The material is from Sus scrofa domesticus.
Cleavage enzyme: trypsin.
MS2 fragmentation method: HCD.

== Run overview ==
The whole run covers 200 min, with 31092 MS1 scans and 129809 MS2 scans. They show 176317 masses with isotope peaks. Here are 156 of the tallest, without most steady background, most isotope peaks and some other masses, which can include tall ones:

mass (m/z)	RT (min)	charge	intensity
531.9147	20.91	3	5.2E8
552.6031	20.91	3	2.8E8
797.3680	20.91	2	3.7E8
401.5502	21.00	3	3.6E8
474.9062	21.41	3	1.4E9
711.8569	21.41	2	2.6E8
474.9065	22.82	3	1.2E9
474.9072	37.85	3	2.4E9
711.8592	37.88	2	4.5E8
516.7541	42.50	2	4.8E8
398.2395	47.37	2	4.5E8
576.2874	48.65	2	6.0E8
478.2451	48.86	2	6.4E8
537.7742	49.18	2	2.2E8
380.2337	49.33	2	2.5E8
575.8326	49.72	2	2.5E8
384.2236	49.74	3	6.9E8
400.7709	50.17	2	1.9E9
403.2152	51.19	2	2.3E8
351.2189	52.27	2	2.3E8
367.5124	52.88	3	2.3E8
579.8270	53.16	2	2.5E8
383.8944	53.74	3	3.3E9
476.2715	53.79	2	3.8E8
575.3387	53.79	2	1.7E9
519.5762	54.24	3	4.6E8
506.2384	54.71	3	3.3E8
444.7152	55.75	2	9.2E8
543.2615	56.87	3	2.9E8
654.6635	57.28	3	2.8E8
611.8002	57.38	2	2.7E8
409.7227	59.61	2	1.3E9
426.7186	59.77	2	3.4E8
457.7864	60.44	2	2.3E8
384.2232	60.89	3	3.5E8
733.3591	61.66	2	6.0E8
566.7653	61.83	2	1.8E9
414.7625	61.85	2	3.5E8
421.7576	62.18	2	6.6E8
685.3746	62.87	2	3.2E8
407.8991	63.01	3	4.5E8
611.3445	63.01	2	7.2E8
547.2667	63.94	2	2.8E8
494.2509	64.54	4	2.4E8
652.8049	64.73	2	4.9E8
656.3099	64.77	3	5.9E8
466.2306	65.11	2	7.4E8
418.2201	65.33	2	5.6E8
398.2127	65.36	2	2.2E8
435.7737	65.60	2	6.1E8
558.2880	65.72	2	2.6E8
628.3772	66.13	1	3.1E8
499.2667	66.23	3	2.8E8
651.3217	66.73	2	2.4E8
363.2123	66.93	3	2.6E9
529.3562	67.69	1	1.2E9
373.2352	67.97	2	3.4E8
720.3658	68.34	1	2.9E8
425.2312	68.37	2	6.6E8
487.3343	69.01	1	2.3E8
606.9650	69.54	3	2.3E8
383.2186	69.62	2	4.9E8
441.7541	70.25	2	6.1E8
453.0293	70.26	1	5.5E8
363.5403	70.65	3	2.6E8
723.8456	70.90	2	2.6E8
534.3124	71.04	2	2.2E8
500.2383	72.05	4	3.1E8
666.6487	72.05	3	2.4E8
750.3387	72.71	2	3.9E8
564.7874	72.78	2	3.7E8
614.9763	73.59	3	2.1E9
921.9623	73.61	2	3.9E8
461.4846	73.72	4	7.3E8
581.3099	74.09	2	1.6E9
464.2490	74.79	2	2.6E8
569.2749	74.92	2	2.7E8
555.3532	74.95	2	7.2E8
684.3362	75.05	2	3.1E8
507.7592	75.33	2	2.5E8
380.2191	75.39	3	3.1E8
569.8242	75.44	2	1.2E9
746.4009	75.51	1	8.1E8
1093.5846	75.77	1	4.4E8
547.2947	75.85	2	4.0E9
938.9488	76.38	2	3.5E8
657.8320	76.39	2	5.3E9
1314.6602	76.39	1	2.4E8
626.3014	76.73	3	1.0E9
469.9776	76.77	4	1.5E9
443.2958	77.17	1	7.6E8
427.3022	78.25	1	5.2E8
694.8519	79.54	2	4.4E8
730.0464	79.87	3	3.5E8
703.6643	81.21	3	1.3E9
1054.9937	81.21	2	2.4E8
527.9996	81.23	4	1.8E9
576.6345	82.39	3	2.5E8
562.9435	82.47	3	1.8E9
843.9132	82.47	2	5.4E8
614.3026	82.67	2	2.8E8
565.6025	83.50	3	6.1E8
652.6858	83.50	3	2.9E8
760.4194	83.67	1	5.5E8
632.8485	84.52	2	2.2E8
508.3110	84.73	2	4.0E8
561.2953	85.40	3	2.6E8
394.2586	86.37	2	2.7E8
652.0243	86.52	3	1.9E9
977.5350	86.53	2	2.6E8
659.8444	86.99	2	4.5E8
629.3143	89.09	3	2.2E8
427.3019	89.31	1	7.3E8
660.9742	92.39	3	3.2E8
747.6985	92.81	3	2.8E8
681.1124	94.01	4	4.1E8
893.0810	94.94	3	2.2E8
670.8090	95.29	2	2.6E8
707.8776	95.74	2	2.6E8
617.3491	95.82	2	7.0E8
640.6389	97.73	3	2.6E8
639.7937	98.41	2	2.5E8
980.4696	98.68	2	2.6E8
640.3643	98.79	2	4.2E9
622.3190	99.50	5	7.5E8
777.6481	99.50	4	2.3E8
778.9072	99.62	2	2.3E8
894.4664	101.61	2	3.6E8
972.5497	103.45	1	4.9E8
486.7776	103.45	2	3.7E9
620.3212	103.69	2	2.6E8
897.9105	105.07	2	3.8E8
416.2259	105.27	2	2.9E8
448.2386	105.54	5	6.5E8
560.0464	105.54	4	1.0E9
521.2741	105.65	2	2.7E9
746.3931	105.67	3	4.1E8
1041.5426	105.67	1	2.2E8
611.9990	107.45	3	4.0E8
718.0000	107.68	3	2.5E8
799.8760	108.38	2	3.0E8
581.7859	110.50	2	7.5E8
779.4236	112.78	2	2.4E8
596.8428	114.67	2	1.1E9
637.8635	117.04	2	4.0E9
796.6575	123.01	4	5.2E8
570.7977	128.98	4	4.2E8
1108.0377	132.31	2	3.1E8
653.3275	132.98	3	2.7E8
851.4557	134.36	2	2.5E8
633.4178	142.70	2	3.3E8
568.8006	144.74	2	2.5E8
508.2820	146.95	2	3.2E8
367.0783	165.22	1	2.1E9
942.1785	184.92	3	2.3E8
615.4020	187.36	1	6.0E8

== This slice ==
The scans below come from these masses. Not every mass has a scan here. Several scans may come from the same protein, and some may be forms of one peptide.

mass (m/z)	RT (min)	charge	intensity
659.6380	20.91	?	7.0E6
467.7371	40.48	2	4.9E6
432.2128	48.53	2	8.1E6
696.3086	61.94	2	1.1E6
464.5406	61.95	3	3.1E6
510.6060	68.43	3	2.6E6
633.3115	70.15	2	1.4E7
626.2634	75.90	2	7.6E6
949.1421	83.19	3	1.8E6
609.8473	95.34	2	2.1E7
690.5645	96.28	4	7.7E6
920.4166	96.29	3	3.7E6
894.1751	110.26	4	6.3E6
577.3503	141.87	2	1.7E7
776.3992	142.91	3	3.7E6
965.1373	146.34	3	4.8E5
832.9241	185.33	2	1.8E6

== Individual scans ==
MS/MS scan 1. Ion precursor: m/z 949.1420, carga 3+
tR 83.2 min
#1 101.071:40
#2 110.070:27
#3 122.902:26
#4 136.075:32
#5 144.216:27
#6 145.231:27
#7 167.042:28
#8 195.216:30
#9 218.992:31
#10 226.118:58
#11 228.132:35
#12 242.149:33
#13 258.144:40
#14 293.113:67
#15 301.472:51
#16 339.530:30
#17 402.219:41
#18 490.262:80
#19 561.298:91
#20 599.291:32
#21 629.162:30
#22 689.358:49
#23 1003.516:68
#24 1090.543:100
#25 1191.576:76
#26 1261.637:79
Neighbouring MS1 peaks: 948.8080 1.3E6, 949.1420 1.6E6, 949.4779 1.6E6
Leading candidate: VSGLQGSDALNIQQNQTSGGSLQASQQK at M+1
Chance of being right: 55%
Protein: Sp1 transcription factor (SP1, A0A0B8S004), if the peptide is right
Fragment matches: 101.071 is imm. Q, 226.118 is b3-H2O, 228.132 is int(LN), 242.149 is int(LQ), 258.144 is y2-NH3, 490.262 is y4, 561.298 is y5, 689.358 is y6, 1003.516 is y10, 1090.543 is y11

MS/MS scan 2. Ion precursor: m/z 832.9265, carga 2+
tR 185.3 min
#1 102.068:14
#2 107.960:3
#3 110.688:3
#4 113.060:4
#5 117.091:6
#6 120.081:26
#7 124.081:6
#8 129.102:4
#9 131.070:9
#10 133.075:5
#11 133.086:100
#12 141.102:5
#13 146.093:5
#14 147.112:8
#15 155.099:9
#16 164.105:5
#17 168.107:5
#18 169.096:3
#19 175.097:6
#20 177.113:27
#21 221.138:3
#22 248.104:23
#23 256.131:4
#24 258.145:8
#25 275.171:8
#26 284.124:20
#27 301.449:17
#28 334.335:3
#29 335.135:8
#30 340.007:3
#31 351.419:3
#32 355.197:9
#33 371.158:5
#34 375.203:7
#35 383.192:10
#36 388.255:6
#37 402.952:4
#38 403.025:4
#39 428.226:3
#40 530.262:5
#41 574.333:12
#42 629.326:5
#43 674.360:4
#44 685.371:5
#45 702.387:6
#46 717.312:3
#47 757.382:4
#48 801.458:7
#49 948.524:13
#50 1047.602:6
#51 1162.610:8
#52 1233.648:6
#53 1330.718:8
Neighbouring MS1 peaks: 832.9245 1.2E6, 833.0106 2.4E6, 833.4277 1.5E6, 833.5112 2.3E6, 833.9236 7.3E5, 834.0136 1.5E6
Leading candidate: [Carbamyl]-GFSPADVFVQWLQK
Chance of being right: 85%
Protein: Ig mu chain C region (A0A8D0WBN2)
Fragment matches: 120.081 is imm. F, 129.102 is y1-H2O, 147.112 is y1, 248.104 is b2, 256.131 is int(SPA), 258.145 is y2-NH3, 275.171 is y2, 284.124 is int(PAD), 335.135 is b3, 375.203 is int(FVQ), 383.192 is int(PADV), 388.255 is y3, 428.226 is int(QWL), 530.262 is int(PADVF), 574.333 is y4, 629.326 is int(PADVFV), 685.371 is y5-NH3, 702.387 is y5, 717.312 is b7, 801.458 is y6, 948.524 is y7, 1047.602 is y8, 1162.610 is y9, 1233.648 is y10, 1330.718 is y11

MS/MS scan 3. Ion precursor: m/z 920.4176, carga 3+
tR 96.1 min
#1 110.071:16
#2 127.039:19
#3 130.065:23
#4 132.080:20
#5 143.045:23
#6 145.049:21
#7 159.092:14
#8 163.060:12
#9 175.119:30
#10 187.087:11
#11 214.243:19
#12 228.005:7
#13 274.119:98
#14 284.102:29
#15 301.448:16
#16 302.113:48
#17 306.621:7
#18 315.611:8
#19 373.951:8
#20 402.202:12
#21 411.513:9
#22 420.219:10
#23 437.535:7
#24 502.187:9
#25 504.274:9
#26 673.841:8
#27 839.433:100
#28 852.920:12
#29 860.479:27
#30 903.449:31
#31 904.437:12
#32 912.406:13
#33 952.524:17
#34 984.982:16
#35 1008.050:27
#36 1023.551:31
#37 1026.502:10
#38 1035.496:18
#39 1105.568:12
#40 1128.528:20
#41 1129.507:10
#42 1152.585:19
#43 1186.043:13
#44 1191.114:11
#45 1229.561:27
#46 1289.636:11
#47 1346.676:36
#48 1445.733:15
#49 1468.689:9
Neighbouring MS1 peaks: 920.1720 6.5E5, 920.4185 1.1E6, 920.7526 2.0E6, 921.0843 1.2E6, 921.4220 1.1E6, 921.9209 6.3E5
Leading candidate: DWSDGETYTC[Carbamidomethyl]VVGHEALPHTVTER
Chance of being right: 99%
Protein: Ig mu chain C region (A0A8D0WBN2)
Fragment matches: 110.071 is imm. H, 159.092 is imm. W, 175.119 is y1, 274.119 is a2, 284.102 is b2-H2O, 302.113 is b2, 420.219 is y7(2+), 504.274 is y4, 673.841 is y12(2+), 839.433 is y7, 852.920 is y15(2+), 903.449 is y16(2+), 952.524 is y8, 984.982 is y17(2+), 1023.551 is y9, 1026.502 is y18-H2O(2+), 1035.496 is y18(2+), 1128.528 is y20(2+), 1152.585 is y10, 1186.043 is y21(2+), 1229.561 is y22(2+), 1289.636 is y11, 1346.676 is y12, 1445.733 is y13

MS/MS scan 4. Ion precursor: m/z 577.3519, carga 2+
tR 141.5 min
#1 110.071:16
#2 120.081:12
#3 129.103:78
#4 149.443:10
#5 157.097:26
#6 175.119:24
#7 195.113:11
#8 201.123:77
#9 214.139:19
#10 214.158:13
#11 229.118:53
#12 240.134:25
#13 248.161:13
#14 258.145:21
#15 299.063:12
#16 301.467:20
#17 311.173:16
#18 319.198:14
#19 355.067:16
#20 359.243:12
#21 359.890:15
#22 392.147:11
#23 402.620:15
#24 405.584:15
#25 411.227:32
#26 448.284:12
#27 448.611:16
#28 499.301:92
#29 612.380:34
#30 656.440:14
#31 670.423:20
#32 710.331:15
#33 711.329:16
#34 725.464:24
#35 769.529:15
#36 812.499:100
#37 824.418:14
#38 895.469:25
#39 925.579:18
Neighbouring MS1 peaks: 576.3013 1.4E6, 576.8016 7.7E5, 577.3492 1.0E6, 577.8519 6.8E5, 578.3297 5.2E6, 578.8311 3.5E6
Leading candidate: DLLSLIPVQR
Chance of being right: 99%
Protein: Anion exchange protein (SLC4A1, A0A8D0QBD2)
Fragment matches: 175.119 is y1, 201.123 is a2, 229.118 is b2, 411.227 is b4-H2O, 499.301 is y4, 612.380 is y5, 725.464 is y6, 812.499 is y7, 925.579 is y8

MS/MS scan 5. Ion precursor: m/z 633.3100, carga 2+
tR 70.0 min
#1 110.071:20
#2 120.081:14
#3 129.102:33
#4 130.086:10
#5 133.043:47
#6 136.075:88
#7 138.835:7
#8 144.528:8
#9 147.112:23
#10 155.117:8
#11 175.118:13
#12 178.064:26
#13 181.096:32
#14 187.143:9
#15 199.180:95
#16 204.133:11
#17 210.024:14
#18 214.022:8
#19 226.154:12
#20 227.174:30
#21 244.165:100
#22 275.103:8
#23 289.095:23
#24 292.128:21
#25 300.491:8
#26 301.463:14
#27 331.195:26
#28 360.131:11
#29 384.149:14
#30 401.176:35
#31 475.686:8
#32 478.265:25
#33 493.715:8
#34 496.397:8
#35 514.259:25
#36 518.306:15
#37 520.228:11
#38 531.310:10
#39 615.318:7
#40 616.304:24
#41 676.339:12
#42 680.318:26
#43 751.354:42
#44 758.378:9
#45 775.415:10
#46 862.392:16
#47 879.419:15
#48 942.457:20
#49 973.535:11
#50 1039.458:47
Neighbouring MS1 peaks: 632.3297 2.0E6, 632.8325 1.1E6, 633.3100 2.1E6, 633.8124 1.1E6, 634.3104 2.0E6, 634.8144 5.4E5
Leading candidate: LIC[Carbamidomethyl]QASDFSPK
Chance of being right: 99%
Protein: Ig mu chain C region (A0A8D0WBN2)
Fragment matches: 120.081 is imm. F, 129.102 is y1-H2O, 130.086 is y1-NH3, 133.043 is imm. C(cam), 147.112 is y1, 199.180 is a2, 226.154 is y2-H2O, 227.174 is b2, 244.165 is y2, 289.095 is int(C[Carbamidomethyl]Q), 331.195 is y3, 360.131 is int(C[Carbamidomethyl]QA), 478.265 is y4, 520.228 is y9(2+), 680.318 is y6, 751.354 is y7, 862.392 is y8-NH3, 879.419 is y8, 1039.458 is y9

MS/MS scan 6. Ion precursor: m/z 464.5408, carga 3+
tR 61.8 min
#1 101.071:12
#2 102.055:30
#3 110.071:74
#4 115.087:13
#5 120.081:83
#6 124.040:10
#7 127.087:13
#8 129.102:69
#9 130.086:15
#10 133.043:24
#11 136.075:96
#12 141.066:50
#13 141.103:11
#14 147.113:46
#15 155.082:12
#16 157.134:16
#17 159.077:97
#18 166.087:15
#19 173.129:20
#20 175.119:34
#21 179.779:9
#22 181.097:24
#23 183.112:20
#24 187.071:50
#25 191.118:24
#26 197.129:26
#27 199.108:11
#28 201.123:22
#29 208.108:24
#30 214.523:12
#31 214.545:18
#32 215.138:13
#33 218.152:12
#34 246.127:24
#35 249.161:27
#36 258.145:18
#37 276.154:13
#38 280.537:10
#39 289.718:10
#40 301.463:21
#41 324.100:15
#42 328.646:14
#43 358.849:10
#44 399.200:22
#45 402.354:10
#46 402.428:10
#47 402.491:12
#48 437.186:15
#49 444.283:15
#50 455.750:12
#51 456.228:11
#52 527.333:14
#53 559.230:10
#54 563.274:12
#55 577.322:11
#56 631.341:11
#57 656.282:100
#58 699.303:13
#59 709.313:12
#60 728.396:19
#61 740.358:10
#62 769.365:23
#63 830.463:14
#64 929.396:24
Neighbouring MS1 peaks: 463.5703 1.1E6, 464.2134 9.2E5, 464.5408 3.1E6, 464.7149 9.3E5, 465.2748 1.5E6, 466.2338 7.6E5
Leading candidate: GELYC[Carbamidomethyl]LPC[Carbamidomethyl]HDK
Chance of being right: 99%
Protein: LIM and senescent cell antigen-like-containing domain protein (LIMS1, A0A8D1M8F7)
Fragment matches: 102.055 is imm. E, 110.071 is imm. H, 129.102 is y1-H2O, 130.086 is y1-NH3, 133.043 is imm. C(cam), 136.075 is imm. Y, 147.113 is y1, 159.077 is a2, 187.071 is b2, 328.646 is y5(2+), 399.200 is y3, 437.186 is int(LYC[Carbamidomethyl]), 559.230 is y4, 656.282 is y5, 769.365 is y6, 929.396 is y7

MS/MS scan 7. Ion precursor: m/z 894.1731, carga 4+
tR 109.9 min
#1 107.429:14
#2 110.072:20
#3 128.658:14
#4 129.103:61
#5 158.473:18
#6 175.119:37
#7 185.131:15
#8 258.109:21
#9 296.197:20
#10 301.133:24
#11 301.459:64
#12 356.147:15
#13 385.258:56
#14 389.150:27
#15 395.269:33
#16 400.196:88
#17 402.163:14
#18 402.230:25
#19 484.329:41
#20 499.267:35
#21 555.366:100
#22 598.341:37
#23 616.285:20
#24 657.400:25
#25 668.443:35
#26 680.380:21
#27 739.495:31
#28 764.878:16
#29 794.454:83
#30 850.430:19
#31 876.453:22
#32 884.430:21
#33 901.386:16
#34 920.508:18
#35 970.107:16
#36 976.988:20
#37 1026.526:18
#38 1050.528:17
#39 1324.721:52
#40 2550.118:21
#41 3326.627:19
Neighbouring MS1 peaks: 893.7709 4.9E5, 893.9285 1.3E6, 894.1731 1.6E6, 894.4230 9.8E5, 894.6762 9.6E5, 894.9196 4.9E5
Leading candidate: LKEPMEMEQETEQEMEQKPEETEALAVPLR at M+1
Chance of being right: 45%
Protein: Anion exchange protein (SLC4A1, A0A8D0QBD2), if the peptide is right
Fragment matches: 175.119 is y1, 356.147 is int(PEE), 385.258 is y3, 389.150 is int(MEQ), 484.329 is y4, 555.366 is y5, 668.443 is y6, 739.495 is y7, 976.988 is y17-NH3(2+), 1324.721 is y12

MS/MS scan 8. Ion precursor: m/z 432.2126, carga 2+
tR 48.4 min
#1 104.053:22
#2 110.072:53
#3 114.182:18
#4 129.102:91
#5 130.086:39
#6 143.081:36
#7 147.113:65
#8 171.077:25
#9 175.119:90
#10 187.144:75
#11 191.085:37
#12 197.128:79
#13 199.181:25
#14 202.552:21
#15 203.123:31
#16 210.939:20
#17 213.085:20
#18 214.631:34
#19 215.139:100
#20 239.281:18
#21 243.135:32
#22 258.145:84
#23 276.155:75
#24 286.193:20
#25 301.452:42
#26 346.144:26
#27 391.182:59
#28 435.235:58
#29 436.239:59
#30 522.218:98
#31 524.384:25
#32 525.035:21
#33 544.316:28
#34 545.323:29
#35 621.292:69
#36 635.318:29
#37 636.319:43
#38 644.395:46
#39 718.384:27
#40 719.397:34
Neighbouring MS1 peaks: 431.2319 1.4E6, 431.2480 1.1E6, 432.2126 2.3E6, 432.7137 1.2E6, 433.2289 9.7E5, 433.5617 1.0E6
Leading candidate: ELVMDEK
Chance of being right: 99%
Protein: Anion exchange protein (SLC4A1, A0A8D0QBD2)
Fragment matches: 104.053 is imm. M, 129.102 is y1-H2O, 130.086 is y1-NH3, 147.113 is y1, 215.139 is a2, 243.135 is b2, 258.145 is y2-H2O, 276.155 is y2, 346.144 is int(VMD), 391.182 is y3, 522.218 is y4, 621.292 is y5

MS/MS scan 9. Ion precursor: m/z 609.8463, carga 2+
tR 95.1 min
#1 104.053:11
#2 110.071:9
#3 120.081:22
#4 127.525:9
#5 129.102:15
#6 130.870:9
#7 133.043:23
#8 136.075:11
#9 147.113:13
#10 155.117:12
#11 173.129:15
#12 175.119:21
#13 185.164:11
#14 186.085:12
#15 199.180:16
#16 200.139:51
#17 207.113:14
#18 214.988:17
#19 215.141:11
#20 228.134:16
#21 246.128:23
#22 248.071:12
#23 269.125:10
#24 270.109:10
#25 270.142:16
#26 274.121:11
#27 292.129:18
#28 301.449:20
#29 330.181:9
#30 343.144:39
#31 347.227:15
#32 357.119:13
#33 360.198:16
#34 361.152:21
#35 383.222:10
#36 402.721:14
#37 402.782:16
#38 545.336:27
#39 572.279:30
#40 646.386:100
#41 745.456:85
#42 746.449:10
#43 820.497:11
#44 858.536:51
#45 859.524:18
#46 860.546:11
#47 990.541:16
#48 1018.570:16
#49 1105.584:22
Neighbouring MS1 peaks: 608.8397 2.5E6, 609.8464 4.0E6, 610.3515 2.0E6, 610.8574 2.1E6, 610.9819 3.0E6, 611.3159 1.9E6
Leading candidate: LSC[Carbamidomethyl]LVTGLVTR
Chance of being right: 99%
Protein: Ig mu chain C region (A0A8D0WBN2)
Fragment matches: 133.043 is imm. C(cam), 173.129 is a2, 175.119 is y1, 246.128 is int(C[Carbamidomethyl]L-CO), 248.071 is int(SC[Carbamidomethyl]), 274.121 is int(C[Carbamidomethyl]L), 343.144 is b3-H2O, 361.152 is b3, 545.336 is y5, 646.386 is y6, 745.456 is y7, 858.536 is y8, 1018.570 is y9, 1105.584 is y10

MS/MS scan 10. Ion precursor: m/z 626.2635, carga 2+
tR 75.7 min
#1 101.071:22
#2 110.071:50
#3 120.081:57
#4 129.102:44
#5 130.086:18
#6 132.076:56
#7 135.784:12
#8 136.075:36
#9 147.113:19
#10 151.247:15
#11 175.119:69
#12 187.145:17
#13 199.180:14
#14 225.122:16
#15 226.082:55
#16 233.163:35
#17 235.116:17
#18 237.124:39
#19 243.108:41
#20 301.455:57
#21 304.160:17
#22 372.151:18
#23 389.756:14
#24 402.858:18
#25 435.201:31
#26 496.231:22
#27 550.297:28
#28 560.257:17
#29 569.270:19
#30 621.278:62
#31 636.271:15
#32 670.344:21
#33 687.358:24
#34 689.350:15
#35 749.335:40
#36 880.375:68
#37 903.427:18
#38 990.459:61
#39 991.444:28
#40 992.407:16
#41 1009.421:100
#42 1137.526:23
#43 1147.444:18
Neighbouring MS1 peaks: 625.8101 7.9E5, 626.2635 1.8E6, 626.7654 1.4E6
Leading candidate: NQEMQWMER
Chance of being right: 99%
Protein: Anion exchange protein (SLC4A1, A0A8D0QBD2)
Fragment matches: 101.071 is imm. Q, 175.119 is y1, 226.082 is b2-NH3, 243.108 is b2, 304.160 is y2, 372.151 is b3, 435.201 is y3, 621.278 is y4, 749.335 is y5, 880.375 is y6, 1009.421 is y7

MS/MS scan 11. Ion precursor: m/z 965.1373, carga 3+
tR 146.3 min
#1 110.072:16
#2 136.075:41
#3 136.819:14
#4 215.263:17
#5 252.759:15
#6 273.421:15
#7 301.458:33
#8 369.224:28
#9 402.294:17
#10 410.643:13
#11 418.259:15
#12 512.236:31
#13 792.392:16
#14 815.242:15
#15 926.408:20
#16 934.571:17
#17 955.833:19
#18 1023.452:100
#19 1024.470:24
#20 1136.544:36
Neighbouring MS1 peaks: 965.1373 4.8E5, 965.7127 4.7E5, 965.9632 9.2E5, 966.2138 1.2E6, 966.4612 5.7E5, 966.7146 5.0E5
Leading candidate: EELVHSLGGFLDC[Carbamidomethyl]SLVLPPSDTYSEK at M+1
Chance of being right: 60%
Protein: Anion exchange protein (SLC4A1, A0A8D0QBD2), if the peptide is right
Fragment matches: 110.072 is imm. H, 136.075 is imm. Y, 512.236 is y9(2+), 926.408 is y8, 1023.452 is y9, 1136.544 is y10

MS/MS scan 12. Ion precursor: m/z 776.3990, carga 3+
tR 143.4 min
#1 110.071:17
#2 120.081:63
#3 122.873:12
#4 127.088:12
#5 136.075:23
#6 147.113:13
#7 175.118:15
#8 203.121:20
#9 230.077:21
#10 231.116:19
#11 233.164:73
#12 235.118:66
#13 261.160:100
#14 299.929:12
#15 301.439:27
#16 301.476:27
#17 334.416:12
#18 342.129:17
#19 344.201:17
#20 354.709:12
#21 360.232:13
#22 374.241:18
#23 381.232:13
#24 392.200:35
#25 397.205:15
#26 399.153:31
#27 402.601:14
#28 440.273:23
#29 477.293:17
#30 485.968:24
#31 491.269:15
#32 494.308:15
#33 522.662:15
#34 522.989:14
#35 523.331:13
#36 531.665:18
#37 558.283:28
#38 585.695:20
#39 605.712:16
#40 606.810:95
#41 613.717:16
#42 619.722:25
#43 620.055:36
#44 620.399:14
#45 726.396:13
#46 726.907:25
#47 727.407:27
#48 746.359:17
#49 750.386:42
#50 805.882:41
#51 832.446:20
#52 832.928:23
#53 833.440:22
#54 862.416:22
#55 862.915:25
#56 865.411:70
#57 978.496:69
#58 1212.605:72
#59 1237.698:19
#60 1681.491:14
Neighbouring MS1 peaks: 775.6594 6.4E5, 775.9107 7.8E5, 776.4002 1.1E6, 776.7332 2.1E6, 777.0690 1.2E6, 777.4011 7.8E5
Leading candidate: FLMVLLGPEDPHIDYNQLGR
Chance of being right: 99%
Protein: Anion exchange protein (SLC4A1, A0A8D0QBD2)
Fragment matches: 110.071 is imm. H, 120.081 is imm. F, 136.075 is imm. Y, 175.118 is y1, 203.121 is int(MV-CO), 231.116 is int(MV), 233.164 is a2, 235.118 is int(PH), 261.160 is b2, 342.129 is int(PED), 344.201 is int(LMV), 392.200 is b3, 397.205 is int(LGPE), 399.153 is int(GPED), 491.269 is b4, 558.283 is y9(2+), 606.810 is y10(2+), 750.386 is y6, 805.882 is y14(2+), 862.416 is y15(2+), 862.915 is y15(2+)+i, 865.411 is y7, 978.496 is y8, 1212.605 is y10

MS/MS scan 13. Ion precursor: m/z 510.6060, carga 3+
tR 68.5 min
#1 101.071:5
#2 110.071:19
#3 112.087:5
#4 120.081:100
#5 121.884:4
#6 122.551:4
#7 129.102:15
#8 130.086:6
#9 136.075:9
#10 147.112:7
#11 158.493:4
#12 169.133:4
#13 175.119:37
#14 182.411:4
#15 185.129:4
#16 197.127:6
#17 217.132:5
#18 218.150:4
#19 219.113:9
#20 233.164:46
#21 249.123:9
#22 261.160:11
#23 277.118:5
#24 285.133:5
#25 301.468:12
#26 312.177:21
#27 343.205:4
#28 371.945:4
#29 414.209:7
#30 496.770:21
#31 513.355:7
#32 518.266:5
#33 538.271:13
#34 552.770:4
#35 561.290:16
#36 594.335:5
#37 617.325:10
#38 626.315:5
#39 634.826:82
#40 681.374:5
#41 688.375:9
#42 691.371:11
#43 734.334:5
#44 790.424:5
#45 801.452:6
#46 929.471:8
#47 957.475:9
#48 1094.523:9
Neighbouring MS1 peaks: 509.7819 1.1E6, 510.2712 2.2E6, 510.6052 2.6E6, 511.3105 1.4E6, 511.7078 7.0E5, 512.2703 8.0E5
Leading candidate: FIFEGQIRPEHR at M+1
Chance of being right: 99%
Protein: Anion exchange protein (SLC4A1, A0A8D0QBD2)
Fragment matches: 101.071 is imm. Q, 110.071 is imm. H, 112.087 is imm. R-NH3, 120.081 is imm. F, 175.119 is y1, 233.164 is a2, 249.123 is int(FE-CO), 261.160 is b2, 277.118 is int(FE), 312.177 is y2, 496.770 is y8(2+), 538.271 is y4, 561.290 is y9(2+), 626.315 is y10-NH3(2+), 634.826 is y10(2+), 691.371 is y11(2+), 790.424 is y6-NH3

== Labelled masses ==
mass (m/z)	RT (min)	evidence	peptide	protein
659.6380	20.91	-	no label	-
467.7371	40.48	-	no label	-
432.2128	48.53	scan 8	ELVMDEK	SLC4A1
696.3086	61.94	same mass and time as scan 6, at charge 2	GELYC[Carbamidomethyl]LPC[Carbamidomethyl]HDK	LIMS1
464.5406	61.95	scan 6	GELYC[Carbamidomethyl]LPC[Carbamidomethyl]HDK	LIMS1
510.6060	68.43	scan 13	FIFEGQIRPEHR at M+1	SLC4A1
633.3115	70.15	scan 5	LIC[Carbamidomethyl]QASDFSPK	Ig mu chain C region (A0A8D0WBN2)
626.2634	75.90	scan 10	NQEMQWMER	SLC4A1
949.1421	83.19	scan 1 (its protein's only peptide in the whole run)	VSGLQGSDALNIQQNQTSGGSLQASQQK at M+1 (uncertain)	SP1, if the peptide is right (rests on one peptide)
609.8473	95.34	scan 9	LSC[Carbamidomethyl]LVTGLVTR	Ig mu chain C region (A0A8D0WBN2)
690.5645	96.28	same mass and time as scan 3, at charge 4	DWSDGETYTC[Carbamidomethyl]VVGHEALPHTVTER	Ig mu chain C region (A0A8D0WBN2)
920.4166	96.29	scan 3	DWSDGETYTC[Carbamidomethyl]VVGHEALPHTVTER	Ig mu chain C region (A0A8D0WBN2)
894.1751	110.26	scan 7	LKEPMEMEQETEQEMEQKPEETEALAVPLR at M+1 (only a guess)	SLC4A1, if the peptide is right
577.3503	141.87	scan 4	DLLSLIPVQR	SLC4A1
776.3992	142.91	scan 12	FLMVLLGPEDPHIDYNQLGR	SLC4A1
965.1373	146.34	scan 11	EELVHSLGGFLDC[Carbamidomethyl]SLVLPPSDTYSEK at M+1 (uncertain)	SLC4A1, if the peptide is right
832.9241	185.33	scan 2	[Carbamyl]-GFSPADVFVQWLQK	Ig mu chain C region (A0A8D0WBN2)

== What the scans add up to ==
- Scans 2, 3, 5 and 9: 4 peptides of Ig mu chain C region (A0A8D0WBN2). These scans cover residues 320-330, 428-438, 541-554 and 592-615 of its 662 residues.
- Scans 4, 8, 10, 12 and 13: 5 peptides of Anion exchange protein (SLC4A1, A0A8D0QBD2). These scans cover residues 75-90, 151-162, 286-305 and 353-362 of its 930 residues. Scans 7 and 11 may belong here too.